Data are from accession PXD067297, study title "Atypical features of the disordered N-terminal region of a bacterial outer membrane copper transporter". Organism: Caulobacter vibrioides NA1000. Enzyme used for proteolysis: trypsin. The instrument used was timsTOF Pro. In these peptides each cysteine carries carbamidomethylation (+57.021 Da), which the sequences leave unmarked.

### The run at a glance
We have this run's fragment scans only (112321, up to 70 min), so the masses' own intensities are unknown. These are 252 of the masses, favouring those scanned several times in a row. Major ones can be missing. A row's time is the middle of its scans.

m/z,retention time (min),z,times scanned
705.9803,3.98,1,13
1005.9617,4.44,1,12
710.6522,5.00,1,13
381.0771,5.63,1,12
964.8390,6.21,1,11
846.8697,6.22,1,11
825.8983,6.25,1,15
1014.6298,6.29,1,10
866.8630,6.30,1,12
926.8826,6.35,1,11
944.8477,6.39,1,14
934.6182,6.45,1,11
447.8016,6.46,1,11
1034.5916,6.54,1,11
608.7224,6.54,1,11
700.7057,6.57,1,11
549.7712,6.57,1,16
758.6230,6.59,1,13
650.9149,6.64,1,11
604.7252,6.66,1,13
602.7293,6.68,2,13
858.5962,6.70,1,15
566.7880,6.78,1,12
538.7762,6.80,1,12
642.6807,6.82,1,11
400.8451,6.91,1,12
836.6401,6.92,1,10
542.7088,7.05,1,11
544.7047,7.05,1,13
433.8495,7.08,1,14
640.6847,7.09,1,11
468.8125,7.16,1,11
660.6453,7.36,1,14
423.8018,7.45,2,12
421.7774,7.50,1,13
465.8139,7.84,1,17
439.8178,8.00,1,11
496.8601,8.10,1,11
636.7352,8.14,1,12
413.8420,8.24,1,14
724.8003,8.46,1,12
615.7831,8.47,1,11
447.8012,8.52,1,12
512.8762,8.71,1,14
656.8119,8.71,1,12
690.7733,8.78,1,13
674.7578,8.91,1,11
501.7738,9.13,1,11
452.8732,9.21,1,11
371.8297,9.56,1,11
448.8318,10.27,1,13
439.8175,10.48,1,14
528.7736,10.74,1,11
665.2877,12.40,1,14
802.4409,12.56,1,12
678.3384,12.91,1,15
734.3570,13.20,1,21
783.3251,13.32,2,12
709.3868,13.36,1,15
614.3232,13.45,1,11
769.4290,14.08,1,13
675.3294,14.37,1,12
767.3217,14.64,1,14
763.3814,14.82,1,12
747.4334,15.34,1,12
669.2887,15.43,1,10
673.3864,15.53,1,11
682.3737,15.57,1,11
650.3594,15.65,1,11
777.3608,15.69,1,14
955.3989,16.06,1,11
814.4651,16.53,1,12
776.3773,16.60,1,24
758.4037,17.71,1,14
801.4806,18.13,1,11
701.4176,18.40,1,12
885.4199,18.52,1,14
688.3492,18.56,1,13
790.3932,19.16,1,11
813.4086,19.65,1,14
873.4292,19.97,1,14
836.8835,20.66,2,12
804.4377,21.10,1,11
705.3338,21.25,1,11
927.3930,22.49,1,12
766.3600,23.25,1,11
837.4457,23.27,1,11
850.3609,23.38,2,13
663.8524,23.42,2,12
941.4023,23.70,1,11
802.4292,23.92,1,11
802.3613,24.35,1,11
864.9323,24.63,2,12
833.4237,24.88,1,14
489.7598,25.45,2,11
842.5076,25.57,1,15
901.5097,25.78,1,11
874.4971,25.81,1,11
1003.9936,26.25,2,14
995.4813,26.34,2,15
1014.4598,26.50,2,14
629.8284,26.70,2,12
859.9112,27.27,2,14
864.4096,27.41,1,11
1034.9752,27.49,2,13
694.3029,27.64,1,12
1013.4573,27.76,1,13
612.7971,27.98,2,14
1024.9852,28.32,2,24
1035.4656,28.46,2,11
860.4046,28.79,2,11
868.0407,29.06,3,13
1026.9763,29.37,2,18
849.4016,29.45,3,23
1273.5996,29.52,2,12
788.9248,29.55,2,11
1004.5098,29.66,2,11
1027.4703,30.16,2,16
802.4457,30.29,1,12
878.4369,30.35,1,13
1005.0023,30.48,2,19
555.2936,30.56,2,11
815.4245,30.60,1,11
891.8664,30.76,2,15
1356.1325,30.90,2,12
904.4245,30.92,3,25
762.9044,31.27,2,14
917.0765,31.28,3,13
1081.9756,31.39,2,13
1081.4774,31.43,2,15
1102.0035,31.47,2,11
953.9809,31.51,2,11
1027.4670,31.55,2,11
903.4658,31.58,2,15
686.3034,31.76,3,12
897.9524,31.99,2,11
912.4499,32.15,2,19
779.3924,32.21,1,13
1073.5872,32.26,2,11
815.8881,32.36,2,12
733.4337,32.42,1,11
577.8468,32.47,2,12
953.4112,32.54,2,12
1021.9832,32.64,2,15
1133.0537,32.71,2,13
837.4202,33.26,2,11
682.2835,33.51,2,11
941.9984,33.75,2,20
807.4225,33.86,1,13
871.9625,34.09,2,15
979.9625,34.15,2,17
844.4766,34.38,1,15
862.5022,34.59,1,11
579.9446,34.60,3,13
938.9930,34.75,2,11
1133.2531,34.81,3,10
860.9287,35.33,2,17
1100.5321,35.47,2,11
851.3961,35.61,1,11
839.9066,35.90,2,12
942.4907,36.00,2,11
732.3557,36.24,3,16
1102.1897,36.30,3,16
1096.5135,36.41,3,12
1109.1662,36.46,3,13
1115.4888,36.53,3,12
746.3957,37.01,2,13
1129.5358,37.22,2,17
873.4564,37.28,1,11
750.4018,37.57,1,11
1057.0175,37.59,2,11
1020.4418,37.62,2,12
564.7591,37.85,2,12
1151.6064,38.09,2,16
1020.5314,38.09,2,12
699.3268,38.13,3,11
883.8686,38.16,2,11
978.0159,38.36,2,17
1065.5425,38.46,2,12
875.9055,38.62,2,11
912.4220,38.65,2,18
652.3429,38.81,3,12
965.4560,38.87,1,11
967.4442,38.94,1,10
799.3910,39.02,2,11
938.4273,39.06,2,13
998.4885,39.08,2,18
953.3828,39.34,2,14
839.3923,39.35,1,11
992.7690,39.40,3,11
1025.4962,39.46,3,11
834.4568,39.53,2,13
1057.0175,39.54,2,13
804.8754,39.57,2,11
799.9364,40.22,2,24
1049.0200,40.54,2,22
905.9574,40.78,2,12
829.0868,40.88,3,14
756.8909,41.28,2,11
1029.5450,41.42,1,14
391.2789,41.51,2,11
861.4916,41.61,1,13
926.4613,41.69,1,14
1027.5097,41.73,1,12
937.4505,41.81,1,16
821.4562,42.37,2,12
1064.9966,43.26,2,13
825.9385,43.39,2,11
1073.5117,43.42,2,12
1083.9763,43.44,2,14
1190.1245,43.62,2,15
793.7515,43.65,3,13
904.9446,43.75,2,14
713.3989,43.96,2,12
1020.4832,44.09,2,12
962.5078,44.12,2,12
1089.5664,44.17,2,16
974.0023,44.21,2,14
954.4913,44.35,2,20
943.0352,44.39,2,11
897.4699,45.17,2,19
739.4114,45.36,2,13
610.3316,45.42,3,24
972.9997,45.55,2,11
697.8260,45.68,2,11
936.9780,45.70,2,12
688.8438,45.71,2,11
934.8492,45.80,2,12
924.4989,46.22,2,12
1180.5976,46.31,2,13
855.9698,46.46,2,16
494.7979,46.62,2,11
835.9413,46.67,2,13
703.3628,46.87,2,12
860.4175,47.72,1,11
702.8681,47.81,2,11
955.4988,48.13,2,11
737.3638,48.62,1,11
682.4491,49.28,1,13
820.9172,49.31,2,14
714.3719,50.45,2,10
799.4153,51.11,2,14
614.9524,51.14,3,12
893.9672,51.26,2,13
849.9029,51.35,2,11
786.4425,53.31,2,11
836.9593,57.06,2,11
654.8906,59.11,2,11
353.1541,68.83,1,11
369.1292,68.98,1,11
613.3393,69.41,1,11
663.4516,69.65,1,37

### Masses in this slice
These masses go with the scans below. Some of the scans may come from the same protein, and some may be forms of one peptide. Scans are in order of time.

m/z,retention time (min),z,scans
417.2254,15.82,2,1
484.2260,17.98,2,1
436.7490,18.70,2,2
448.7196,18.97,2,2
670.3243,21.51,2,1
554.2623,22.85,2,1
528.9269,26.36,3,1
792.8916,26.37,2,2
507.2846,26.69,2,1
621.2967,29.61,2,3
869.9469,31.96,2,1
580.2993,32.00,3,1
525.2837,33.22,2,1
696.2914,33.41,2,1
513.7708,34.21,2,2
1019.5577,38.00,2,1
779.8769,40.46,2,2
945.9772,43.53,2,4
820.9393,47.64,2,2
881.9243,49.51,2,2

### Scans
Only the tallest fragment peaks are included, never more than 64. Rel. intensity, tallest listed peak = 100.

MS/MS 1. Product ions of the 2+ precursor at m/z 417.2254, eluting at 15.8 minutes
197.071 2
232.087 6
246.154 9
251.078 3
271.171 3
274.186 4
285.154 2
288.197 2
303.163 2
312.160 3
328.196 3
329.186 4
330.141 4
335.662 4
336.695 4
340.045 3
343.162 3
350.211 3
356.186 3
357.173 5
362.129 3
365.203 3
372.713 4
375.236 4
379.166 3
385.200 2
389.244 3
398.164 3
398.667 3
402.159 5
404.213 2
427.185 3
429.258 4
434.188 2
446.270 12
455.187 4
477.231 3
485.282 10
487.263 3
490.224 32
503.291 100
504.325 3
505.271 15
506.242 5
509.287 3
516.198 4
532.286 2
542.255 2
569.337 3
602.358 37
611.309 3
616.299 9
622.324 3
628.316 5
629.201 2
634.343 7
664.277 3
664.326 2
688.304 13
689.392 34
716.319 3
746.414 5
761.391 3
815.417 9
Assigned peaks: 389.244 [y3+] | 446.270 [y4+] | 485.282 [y5-H2O+] | 503.291 [y5+] | 602.358 [y6+] | 689.392 [y7+] | 746.414 [y8+]
Assignment: SGSVGGTIR (0.99)
From: TonB-dependent receptor (CCNA_03574, A0A0H3CDQ6)

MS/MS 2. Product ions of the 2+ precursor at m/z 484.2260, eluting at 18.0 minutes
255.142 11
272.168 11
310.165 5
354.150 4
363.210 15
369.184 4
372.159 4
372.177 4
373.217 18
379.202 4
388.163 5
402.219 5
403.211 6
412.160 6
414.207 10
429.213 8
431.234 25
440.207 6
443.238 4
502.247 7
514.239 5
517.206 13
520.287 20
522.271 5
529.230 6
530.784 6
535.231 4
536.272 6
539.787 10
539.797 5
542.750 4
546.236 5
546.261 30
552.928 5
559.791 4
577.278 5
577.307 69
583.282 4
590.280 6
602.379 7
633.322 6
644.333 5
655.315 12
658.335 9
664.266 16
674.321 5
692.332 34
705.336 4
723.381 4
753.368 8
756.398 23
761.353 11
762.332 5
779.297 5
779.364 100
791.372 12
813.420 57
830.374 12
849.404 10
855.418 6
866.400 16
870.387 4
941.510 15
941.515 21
Assigned peaks: 255.142 [y2-NH3+] | 272.168 [y2+] | 373.217 [y3+] | 520.287 [y4+] | 577.307 [y5+] | 674.321 [y6-H2O+] | 692.332 [y6+] | 761.353 [y7-H2O+] | 762.332 [y7-NH3+] | 779.364 [y7+] | 866.400 [y8+]
Assignment: TSSDGFTPR (0.99)
From: TonB-dependent receptor (CCNA_03574, A0A0H3CDQ6)

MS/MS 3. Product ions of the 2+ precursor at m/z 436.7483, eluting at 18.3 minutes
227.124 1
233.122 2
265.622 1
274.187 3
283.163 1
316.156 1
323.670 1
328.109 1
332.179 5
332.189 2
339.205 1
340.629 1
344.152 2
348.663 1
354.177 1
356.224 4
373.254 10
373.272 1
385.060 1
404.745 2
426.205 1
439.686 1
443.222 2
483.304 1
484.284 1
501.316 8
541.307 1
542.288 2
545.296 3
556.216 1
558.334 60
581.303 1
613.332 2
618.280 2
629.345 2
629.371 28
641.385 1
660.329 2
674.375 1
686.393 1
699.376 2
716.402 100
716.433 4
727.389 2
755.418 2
Assigned peaks: 274.187 [y2+] | 354.177 [b5-H2O+] | 356.224 [y3-NH3+] | 373.254 [y3+] | 483.304 [y4-H2O+] | 484.284 [y4-NH3+] | 501.316 [y4+] | 541.307 [y5-NH3+] | 558.334 [y5+] | 581.303 [b7-H2O+] | 629.371 [y6+] | 699.376 [y7-NH3+] | 716.402 [y7+]
Assignment: GVSAGQVVR (0.99)
From: TonB-dependent receptor (CCNA_03574, A0A0H3CDQ6)

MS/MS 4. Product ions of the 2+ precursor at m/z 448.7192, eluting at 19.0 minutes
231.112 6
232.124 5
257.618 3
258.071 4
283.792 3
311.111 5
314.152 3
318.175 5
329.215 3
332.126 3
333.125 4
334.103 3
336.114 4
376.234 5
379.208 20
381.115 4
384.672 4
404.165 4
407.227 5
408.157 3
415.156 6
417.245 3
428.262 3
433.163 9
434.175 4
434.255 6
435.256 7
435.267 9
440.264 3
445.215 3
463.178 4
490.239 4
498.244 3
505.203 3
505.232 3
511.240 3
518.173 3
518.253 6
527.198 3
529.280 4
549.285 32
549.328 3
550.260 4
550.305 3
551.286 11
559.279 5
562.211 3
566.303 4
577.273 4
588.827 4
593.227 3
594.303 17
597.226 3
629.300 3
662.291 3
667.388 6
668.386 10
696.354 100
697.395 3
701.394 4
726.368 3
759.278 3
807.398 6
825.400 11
Assigned peaks: 329.215 [y3-H2O+] | 434.255 [y4+] | 463.178 [b4+] | 549.285 [y5+] | 696.354 [y6+] | 807.398 [y7-H2O+] | 825.400 [y7+]
Assignment: AEFDSTVK (0.95)
From: TonB-dependent receptor (CCNA_03574, A0A0H3CDQ6)

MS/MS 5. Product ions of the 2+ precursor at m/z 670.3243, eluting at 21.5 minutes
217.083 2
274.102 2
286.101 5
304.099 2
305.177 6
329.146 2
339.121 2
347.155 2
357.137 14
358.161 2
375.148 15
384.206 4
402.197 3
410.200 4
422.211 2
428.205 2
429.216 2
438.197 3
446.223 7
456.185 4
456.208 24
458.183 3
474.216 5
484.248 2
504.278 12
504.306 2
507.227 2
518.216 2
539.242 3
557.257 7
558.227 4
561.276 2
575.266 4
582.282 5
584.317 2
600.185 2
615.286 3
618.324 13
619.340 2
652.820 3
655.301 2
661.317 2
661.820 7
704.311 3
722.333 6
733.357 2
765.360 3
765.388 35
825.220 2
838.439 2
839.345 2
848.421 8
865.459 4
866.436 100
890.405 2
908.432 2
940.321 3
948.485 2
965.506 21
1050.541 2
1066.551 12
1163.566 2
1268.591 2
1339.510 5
Assigned peaks: 217.083 [internal DT] | 274.102 [b3+] | 305.177 [y3+] | 347.155 [a4+] | 357.137 [b4-H2O+] | 375.148 [b4+] | 446.223 [a5+] | 456.208 [b5-H2O+] | 474.216 [b5+] | 504.278 [y5+] | 557.257 [b6-H2O+] | 575.266 [b6+] | 582.282 [y11-H2O++] | 618.324 [y6+] | 661.317 [p-H2O++] | 661.820 [p-NH3++] | 704.311 [b7-H2O+] | 722.333 [b7+] | 765.388 [y7+] | 848.421 [y8-H2O+] | 866.436 [y8+] | 948.485 [y9-NH3+] | 965.506 [y9+] | 1066.551 [y10+] | 1163.566 [y11-H2O+] | 1268.591 [y12+]
Assignment: ASDTVTFNAQASK (0.99)
From: TonB-dependent receptor (CCNA_03574, A0A0H3CDQ6)

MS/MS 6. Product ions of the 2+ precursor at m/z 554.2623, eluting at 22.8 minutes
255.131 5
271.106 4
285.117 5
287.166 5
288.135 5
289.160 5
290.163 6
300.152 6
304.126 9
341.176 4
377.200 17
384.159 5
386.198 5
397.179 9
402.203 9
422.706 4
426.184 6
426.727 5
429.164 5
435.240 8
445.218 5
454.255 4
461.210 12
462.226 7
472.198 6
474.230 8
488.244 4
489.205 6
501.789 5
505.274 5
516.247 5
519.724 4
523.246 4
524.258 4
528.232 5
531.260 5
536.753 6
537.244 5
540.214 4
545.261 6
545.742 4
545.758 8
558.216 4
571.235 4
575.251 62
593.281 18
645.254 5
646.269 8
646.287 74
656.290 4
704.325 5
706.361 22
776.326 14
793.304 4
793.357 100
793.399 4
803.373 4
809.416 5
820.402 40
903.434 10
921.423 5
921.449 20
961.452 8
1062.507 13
Assigned peaks: 288.135 [y5++] | 289.160 [y2+] | 397.179 [y7++] | 445.218 [y8-NH3++] | 461.210 [y4+] | 462.226 [b5+] | 545.261 [p-H2O++] | 545.742 [p-NH3++] | 558.216 [y5-NH3+] | 575.251 [y5+] | 646.287 [y6+] | 704.325 [b8+] | 776.326 [y7-NH3+] | 793.357 [y7+]
Assignment: SGGLFANGDNR (0.99)
From: TonB-dependent receptor (CCNA_03574, A0A0H3CDQ6)

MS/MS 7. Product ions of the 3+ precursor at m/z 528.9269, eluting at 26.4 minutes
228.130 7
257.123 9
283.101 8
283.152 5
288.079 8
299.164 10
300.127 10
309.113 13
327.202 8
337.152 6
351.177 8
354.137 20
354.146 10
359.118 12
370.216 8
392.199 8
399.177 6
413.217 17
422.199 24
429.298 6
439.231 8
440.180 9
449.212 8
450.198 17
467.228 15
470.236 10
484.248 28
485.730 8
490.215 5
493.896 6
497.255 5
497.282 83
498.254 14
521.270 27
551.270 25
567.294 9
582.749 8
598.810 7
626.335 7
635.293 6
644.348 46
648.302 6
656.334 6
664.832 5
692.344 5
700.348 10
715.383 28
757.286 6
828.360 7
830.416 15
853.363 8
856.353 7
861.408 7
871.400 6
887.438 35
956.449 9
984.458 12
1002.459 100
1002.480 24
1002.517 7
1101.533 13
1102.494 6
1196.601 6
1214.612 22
Assigned peaks: 257.123 [b3+] | 300.127 [internal NAN] | 327.202 [internal NLV] | 351.177 [internal GGHV] | 354.137 [b4-NH3+] | 359.118 [internal DGDA] | 399.177 [internal FGGH] | 467.228 [b5-NH3+] | 484.248 [b5+] | 497.282 [y5+] | 551.270 [y11++] | 598.810 [y12-H2O++] | 644.348 [y6+] | 664.832 [y13++] | 700.348 [y14++] | 715.383 [y7+] | 830.416 [y8+] | 853.363 [b9-NH3+] | 887.438 [y9+] | 984.458 [y10-H2O+] | 1002.459 [y10+] | 1101.533 [y11+] | 1196.601 [y12-H2O+] | 1214.612 [y12+]
Assignment: ANANLVDGDAFGGHVK (0.99)
From: TonB-dependent receptor (CCNA_03574, A0A0H3CDQ6)

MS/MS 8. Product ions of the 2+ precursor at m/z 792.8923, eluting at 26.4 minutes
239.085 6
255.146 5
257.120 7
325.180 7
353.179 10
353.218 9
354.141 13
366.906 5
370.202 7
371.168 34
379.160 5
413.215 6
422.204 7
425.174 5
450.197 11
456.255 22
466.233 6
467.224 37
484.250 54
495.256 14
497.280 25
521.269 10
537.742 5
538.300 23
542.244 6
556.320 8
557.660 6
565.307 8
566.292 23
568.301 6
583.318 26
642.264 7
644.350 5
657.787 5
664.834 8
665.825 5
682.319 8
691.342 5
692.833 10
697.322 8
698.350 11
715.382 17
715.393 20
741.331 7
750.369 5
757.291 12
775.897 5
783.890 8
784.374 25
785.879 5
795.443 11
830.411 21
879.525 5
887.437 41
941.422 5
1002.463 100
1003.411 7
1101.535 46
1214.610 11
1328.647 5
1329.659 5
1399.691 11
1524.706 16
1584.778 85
Same neutral mass as scan 7, at another charge and at about the same time. Recurring here: scan 7's y6+, y7+, y8+, y9+, y10+, y11+, y12+ and y13++.
Assigned peaks: 257.120 [b3+] | 354.141 [b4-NH3+] | 371.168 [b4+] | 413.215 [internal NANL] | 456.255 [a5+] | 466.233 [b5-H2O+] | 467.224 [b5-NH3+] | 484.250 [b5+] | 497.280 [y5+] | 565.307 [b6-H2O+] | 566.292 [b6-NH3+] | 583.318 [b6+] | 644.350 [y6+] | 664.834 [y13++] | 691.342 [y14-H2O++] | 698.350 [b7+] | 715.393 [y7+] | 783.890 [p-H2O++] | 784.374 [p-NH3++] | 830.411 [y8+] | 887.437 [y9+] | 941.422 [b10+] | 1002.463 [y10+] | 1101.535 [y11+] | 1214.610 [y12+] | 1328.647 [y13+] | 1329.659 [y13+ isotope] | 1399.691 [y14+] | 1584.778 [p+]
Assignment: ANANLVDGDAFGGHVK (0.99)
From: TonB-dependent receptor (CCNA_03574, A0A0H3CDQ6)

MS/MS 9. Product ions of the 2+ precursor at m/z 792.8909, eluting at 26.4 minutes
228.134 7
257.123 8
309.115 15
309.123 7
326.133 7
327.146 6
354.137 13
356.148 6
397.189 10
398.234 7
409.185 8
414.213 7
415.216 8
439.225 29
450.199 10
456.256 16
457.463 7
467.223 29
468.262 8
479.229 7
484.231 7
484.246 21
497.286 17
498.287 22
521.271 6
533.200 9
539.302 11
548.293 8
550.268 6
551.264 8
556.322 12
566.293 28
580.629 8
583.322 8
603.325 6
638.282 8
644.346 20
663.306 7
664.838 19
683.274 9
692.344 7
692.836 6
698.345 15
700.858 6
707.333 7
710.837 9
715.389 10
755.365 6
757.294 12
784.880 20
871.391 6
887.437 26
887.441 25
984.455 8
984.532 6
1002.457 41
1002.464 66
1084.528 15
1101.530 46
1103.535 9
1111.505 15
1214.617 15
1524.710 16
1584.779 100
Same precursor as scan 8 and at about the same time. Shared peaks include that scan's y5+, y6+, y7+, y9+, y10+, y11+, y12+ and y13++.
Assigned peaks: 257.123 [b3+] | 354.137 [b4-NH3+] | 456.256 [a5+] | 467.223 [b5-NH3+] | 484.246 [b5+] | 497.286 [y5+] | 551.264 [y11++] | 566.293 [b6-NH3+] | 583.322 [b6+] | 644.346 [y6+] | 664.838 [y13++] | 698.345 [b7+] | 710.837 [b15-H2O++] | 715.389 [y7+] | 755.365 [b8+] | 887.437 [y9+] | 984.455 [y10-H2O+] | 1002.464 [y10+] | 1101.530 [y11+] | 1214.617 [y12+] | 1584.779 [p+]
Assignment: ANANLVDGDAFGGHVK (0.99)
From: TonB-dependent receptor (CCNA_03574, A0A0H3CDQ6)

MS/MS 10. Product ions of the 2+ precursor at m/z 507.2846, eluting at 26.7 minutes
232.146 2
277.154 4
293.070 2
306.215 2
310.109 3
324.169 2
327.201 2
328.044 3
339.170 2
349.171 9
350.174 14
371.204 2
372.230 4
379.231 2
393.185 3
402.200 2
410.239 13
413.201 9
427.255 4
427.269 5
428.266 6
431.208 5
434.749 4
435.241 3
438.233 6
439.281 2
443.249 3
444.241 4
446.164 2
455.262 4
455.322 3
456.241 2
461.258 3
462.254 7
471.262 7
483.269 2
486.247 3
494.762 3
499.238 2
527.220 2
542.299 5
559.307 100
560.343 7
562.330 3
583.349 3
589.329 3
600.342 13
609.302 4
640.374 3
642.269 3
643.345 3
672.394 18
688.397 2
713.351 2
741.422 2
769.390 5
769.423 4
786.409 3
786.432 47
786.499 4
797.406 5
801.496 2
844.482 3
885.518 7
Assigned peaks: 324.169 [b4-H2O+] | 327.201 [internal VNI] | 349.171 [y3+] | 413.201 [internal PISD] | 434.749 [y8-NH3++] | 438.233 [b5-NH3+] | 443.249 [y8++] | 444.241 [y4-H2O+] | 455.262 [b5+] | 462.254 [y4+] | 559.307 [y5+] | 672.394 [y6+] | 786.432 [y7+] | 885.518 [y8+]
Assignment: GAVNIPISDK (0.99)
From: TonB-dependent receptor (CCNA_03574, A0A0H3CDQ6)

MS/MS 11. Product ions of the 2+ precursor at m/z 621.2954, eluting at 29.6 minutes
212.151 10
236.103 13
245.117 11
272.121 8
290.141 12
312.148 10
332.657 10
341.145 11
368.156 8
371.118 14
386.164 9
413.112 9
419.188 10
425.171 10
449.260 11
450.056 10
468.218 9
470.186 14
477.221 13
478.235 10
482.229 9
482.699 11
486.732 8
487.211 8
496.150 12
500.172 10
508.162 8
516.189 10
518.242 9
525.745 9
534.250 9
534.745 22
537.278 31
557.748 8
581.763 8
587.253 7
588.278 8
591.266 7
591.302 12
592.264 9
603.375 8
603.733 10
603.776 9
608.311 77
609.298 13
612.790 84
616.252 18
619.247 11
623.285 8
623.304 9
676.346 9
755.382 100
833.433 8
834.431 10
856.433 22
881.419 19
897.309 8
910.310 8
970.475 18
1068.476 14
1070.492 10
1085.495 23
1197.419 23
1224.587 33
Assigned peaks: 272.121 [b3+] | 368.156 [b4-H2O+] | 386.164 [b4+] | 470.186 [b5-NH3+] | 477.221 [y9-NH3++] | 487.211 [b5+] | 534.250 [y10-H2O++] | 534.745 [y10-NH3++] | 537.278 [y5+] | 608.311 [y6+] | 612.790 [p-NH3++] | 755.382 [y7+] | 856.433 [y8+] | 970.475 [y9+] | 1068.476 [y10-NH3+] | 1085.495 [y10+]
Assignment: GVDNTFASAGFR (0.99)
From: Cell division protein FtsQ (ftsQ, B8H082)

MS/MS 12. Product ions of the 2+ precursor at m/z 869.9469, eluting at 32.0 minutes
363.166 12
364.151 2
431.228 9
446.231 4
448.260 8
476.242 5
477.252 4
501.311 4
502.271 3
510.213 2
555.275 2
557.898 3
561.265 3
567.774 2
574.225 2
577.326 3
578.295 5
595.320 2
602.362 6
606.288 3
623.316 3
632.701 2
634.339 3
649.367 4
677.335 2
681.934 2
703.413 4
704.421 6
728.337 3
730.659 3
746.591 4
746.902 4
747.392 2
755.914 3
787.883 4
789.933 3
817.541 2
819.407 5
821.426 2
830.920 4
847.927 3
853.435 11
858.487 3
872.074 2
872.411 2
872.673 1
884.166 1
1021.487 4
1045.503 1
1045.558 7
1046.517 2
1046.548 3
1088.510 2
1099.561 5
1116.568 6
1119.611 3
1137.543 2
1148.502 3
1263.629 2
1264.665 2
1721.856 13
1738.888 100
Assigned peaks: 363.166 [b3+] | 476.242 [b4+] | 501.311 [y4+] | 595.320 [a5+] | 602.362 [y5+] | 606.288 [b5-NH3+] | 623.316 [b5+] | 677.335 [b6-NH3+] | 703.413 [y6+] | 787.883 [b14-H2O++] | 819.407 [y14++] | 1045.558 [y9+] | 1099.561 [y10-NH3+] | 1116.568 [y10+] | 1137.543 [b10+] | 1263.629 [y11+] | 1738.888 [p+]
Assignment: TFNLFANNNTTTRPK (0.99)
From: TonB-dependent receptor (CCNA_03574, A0A0H3CDQ6)

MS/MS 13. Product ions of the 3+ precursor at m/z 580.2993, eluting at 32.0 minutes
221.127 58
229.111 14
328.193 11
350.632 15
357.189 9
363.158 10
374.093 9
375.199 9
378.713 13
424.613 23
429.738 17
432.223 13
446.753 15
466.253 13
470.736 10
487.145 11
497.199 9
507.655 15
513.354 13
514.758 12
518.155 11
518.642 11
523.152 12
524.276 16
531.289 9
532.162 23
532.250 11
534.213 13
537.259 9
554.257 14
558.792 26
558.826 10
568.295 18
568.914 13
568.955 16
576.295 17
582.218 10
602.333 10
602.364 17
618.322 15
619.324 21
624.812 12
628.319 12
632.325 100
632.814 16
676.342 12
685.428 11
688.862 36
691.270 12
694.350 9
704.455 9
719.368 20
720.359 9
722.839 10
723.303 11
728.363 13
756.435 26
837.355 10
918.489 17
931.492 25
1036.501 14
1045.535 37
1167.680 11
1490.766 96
Assigned peaks: 221.127 [a2+] | 375.199 [internal FNL] | 466.253 [y8++] | 514.758 [y9-NH3++] | 558.792 [y10++] | 602.364 [y5+] | 632.325 [y11++] | 676.342 [b6-H2O+] | 688.862 [y12++] | 694.350 [b6+] | 931.492 [y8+] | 1036.501 [b9+] | 1045.535 [y9+] | 1490.766 [y13+]
Assignment: TFNLFANNNTTTRPK (0.99)
From: TonB-dependent receptor (CCNA_03574, A0A0H3CDQ6)

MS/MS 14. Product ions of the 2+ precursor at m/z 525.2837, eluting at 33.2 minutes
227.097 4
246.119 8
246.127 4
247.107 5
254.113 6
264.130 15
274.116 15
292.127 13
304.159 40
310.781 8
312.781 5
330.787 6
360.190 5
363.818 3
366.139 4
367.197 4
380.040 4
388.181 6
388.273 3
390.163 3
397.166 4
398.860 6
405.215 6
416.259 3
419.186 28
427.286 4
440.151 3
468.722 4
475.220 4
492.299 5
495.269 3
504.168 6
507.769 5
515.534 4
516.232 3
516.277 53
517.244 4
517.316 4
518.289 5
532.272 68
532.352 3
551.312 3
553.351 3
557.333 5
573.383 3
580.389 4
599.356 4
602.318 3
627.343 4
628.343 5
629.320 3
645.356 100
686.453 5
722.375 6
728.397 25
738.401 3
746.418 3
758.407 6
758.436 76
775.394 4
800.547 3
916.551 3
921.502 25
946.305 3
Assigned peaks: 264.130 [a2+] | 274.116 [b2-H2O+] | 292.127 [b2+] | 304.159 [y2+] | 388.181 [b3-NH3+] | 405.215 [b3+] | 419.186 [y3+] | 516.277 [p-H2O++] | 518.289 [b4+] | 532.272 [y4+] | 627.343 [y5-H2O+] | 645.356 [y5+] | 728.397 [b6-H2O+] | 746.418 [b6+] | 758.436 [y6+] | 921.502 [y7+]
Assignment: QYLLLDER (0.99)
From: TonB-dependent receptor (CCNA_03574, A0A0H3CDQ6)

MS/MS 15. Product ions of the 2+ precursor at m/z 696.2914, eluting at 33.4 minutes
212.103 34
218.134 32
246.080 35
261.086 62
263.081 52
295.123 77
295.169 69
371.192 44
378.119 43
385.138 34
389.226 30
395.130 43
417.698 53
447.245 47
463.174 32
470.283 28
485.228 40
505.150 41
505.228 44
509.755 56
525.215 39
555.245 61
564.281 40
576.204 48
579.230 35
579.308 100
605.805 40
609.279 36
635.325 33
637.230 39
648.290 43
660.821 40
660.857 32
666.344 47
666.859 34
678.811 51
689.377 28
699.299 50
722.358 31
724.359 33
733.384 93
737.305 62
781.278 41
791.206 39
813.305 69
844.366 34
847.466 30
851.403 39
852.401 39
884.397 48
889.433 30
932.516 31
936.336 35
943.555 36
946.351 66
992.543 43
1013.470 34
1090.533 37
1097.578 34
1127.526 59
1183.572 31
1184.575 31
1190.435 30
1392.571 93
Assigned peaks: 378.119 [y3+] | 389.226 [b4+] | 851.403 [b8+] | 852.401 [b8+ isotope] | 946.351 [y7+] | 1190.435 [y10-NH3+]
Assignment: AIFGGYQNYDDE (0.60); or something unlisted (0.40)
From: TonB-dependent receptor (CCNA_03574, A0A0H3CDQ6), if the peptide is right

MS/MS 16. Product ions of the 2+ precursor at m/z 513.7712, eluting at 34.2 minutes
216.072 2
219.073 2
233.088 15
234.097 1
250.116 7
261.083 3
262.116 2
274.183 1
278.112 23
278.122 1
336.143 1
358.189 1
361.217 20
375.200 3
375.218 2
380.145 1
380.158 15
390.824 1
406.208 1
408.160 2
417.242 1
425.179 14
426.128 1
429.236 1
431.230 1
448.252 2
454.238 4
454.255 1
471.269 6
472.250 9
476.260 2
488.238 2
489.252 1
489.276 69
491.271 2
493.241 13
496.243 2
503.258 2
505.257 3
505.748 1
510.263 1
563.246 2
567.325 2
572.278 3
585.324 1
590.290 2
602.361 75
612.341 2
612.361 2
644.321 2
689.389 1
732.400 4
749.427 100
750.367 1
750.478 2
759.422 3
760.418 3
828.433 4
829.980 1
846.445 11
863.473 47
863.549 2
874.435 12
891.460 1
Assigned peaks: 250.116 [a3+] | 262.116 [internal GGF] | 278.112 [b3+] | 375.200 [internal GGFI] | 375.218 [y6++] | 425.179 [b4+] | 471.269 [y4-H2O+] | 472.250 [y4-NH3+] | 489.276 [y4+] | 505.257 [p-NH3++] | 602.361 [y5+] | 732.400 [y6-NH3+] | 749.427 [y6+] | 846.445 [y8-NH3+] | 863.473 [y8+]
Assignment: YGGFIDARK (0.95)
From: TonB-dependent receptor (CCNA_03574, A0A0H3CDQ6)

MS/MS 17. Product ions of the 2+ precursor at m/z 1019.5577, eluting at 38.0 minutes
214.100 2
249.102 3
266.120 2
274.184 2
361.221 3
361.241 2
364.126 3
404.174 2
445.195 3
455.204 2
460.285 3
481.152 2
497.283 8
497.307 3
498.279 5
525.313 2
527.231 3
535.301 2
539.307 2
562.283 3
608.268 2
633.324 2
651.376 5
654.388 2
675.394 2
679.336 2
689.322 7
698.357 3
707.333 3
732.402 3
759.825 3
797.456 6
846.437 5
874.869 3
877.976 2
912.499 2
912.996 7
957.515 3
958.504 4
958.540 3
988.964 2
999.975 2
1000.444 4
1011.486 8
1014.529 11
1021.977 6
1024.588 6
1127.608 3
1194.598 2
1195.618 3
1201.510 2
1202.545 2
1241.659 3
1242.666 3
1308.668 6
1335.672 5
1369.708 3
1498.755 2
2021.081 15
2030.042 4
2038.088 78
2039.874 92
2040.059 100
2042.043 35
Assigned peaks: 274.184 [y2+] | 361.221 [y3+] | 460.285 [y4+] | 651.376 [b7-H2O+] | 797.456 [b8+] | 912.996 [y18++] | 957.515 [y9+] | 1014.529 [y10+] | 1024.588 [b10+] | 1127.608 [y11+] | 1241.659 [y12+] | 1242.666 [y12+ isotope] | 1369.708 [y13+] | 2038.088 [p+]
Assignment: NVAGLTIQNLGPGQSQVSVR (0.90)
From: TonB-dependent receptor (CCNA_03574, A0A0H3CDQ6)
Further peaks fit a co-eluting peptide: YLGDLAVNPSGTGLGQPGAPR/2 at m/z 1020.53, with 497.283 [y5+] | 562.283 [b5+] | 633.324 [b6+] | 846.437 [b8+] | 1308.668 [y14+]

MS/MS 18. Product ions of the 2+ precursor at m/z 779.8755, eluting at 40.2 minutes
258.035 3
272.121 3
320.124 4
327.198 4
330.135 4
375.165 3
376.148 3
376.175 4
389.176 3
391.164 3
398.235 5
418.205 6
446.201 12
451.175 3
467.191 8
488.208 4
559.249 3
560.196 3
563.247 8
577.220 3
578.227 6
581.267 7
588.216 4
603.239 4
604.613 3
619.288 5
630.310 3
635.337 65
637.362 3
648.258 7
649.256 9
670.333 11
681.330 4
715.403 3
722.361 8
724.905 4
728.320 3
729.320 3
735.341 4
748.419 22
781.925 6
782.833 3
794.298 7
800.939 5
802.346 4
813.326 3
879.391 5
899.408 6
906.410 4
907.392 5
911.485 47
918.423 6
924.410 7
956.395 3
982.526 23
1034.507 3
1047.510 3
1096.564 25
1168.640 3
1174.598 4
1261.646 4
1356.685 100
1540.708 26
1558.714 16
Assigned peaks: 272.121 [a3+] | 375.165 [internal PYN] | 376.148 [internal PYD] | 446.201 [internal PYNA] | 560.196 [b5-NH3+] | 577.220 [b5+] | 630.310 [y10++] | 635.337 [y5+] | 648.258 [b6+] | 670.333 [y11-NH3++] | 722.361 [y12++] | 748.419 [y6+] | 794.298 [b7-NH3+] | 906.410 [b8-H2O+] | 907.392 [b8-NH3+] | 911.485 [y7+] | 924.410 [b8+] | 982.526 [y8+] | 1096.564 [y9+] | 1356.685 [y11+]
Assignment: DSPYNAYLPYDIK (0.99)
From: TonB-dependent receptor (CCNA_03574, A0A0H3CDQ6)

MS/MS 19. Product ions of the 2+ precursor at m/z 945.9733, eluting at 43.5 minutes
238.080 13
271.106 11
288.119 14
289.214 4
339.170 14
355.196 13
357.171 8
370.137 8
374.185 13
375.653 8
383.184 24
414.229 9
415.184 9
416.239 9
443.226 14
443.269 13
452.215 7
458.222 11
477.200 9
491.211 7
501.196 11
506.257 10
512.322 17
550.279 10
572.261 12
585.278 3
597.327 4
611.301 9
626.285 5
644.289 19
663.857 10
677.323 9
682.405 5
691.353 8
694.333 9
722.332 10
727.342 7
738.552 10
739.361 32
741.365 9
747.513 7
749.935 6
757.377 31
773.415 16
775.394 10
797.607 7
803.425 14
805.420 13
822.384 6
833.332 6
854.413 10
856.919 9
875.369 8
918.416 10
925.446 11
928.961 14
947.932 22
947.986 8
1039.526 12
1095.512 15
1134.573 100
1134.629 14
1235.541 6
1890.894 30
Assigned peaks: 288.119 [b3+] | 458.222 [internal TIQD] | 626.285 [b6-H2O+] | 644.289 [b6+] | 739.361 [b7-H2O+] | 757.377 [b7+] | 803.425 [y7+] | 854.413 [b8+] | 1134.573 [y10+]
Assignment: DATIQDIPFSINAQTEK (0.90)
From: TonB-dependent receptor (CCNA_03574, A0A0H3CDQ6)

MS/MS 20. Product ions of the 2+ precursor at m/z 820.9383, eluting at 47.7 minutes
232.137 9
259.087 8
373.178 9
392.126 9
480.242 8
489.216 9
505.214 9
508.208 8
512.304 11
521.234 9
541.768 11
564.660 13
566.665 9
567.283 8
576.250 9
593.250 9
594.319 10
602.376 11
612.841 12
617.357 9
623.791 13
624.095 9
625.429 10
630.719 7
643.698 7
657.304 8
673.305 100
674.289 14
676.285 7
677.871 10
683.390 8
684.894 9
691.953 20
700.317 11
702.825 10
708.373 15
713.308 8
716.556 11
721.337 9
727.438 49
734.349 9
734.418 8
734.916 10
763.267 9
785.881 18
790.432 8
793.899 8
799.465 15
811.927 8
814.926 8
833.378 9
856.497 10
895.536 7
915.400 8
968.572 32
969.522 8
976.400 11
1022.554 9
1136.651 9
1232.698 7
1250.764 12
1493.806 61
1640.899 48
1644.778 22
Assigned peaks: 392.126 [y3+] | 505.214 [y4+] | 576.250 [y5+] | 673.305 [y6+] | 727.438 [b7+] | 811.927 [p-H2O++] | 968.572 [b9+] | 1136.651 [b11+] | 1493.806 [b14+]
Assignment: LKDGSLIQLPAIDEE (0.85); or something unlisted (0.15)
From: Cell division protein FtsQ (ftsQ, B8H082)

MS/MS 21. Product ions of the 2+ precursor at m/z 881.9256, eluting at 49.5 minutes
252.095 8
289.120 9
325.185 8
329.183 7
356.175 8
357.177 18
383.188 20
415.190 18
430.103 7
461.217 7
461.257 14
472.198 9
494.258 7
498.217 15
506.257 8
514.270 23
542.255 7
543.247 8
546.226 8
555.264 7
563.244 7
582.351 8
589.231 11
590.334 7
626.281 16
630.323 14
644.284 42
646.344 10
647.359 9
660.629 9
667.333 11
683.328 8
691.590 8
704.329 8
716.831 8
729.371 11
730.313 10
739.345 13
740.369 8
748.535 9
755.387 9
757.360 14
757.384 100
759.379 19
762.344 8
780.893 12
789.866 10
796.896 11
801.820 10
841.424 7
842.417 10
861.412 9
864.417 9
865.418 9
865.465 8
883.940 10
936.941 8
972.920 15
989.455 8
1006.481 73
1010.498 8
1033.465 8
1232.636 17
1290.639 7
Against scan 19, this peptide measures about 128.10 Da lighter. The peaks in common include that scan's b6+ and b7+. Moved by the same mass: scan 19's y10+ to 1006.481 (y9+ here).
Assigned peaks: 357.177 [internal IQD] | 383.188 [b4-H2O+] | 415.190 [internal NAQT] | 626.281 [b6-H2O+] | 630.323 [internal PFSINA] | 644.284 [b6+] | 757.384 [b7+] | 989.455 [y9-NH3+] | 1006.481 [y9+]
Assignment: DATIQDIPFSINAQTE (0.60); or something unlisted (0.40)
From: TonB-dependent receptor (CCNA_03574, A0A0H3CDQ6), if the peptide is right

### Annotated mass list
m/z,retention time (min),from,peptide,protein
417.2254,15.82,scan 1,SGSVGGTIR,TonB-dependent receptor (A0A0H3CDQ6)
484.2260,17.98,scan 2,TSSDGFTPR,TonB-dependent receptor (A0A0H3CDQ6)
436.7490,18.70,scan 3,GVSAGQVVR,TonB-dependent receptor (A0A0H3CDQ6)
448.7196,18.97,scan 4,AEFDSTVK,TonB-dependent receptor (A0A0H3CDQ6)
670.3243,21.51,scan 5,ASDTVTFNAQASK,TonB-dependent receptor (A0A0H3CDQ6)
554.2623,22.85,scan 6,SGGLFANGDNR,TonB-dependent receptor (A0A0H3CDQ6)
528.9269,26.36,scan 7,ANANLVDGDAFGGHVK,TonB-dependent receptor (A0A0H3CDQ6)
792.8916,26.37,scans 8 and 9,ANANLVDGDAFGGHVK,TonB-dependent receptor (A0A0H3CDQ6)
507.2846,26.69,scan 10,GAVNIPISDK,TonB-dependent receptor (A0A0H3CDQ6)
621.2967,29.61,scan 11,GVDNTFASAGFR,ftsQ
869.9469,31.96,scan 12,TFNLFANNNTTTRPK,TonB-dependent receptor (A0A0H3CDQ6)
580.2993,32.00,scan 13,TFNLFANNNTTTRPK,TonB-dependent receptor (A0A0H3CDQ6)
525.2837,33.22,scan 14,QYLLLDER,TonB-dependent receptor (A0A0H3CDQ6)
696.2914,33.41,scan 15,AIFGGYQNYDDE (uncertain),"TonB-dependent receptor (A0A0H3CDQ6), if the peptide is right"
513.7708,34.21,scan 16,YGGFIDARK,TonB-dependent receptor (A0A0H3CDQ6)
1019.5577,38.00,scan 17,NVAGLTIQNLGPGQSQVSVR,TonB-dependent receptor (A0A0H3CDQ6)
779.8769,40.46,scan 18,DSPYNAYLPYDIK,TonB-dependent receptor (A0A0H3CDQ6)
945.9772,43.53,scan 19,DATIQDIPFSINAQTEK,TonB-dependent receptor (A0A0H3CDQ6)
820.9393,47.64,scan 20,LKDGSLIQLPAIDEE,ftsQ
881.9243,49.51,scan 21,DATIQDIPFSINAQTE (uncertain),"TonB-dependent receptor (A0A0H3CDQ6), if the peptide is right"

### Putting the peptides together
- Scans 1, 2, 3, 4, 5, 6, 7, 8, 9, 10, 12, 13, 14, 16, 17, 18 and 19: 14 peptides of TonB-dependent receptor (CCNA_03574, A0A0H3CDQ6). These scans cover residues 55-71, 87-115, 163-171, 188-213, 225-233, 283-297, 305-312, 444-456, 490-500, 504-512, 519-531 and 642-649 of its 800 residues. Scans 15 and 21 may belong here too.
- Scans 11 and 20: 2 peptides of Cell division protein FtsQ (ftsQ, B8H082). These scans cover residues 84-95 and 239-253 of its 302 residues.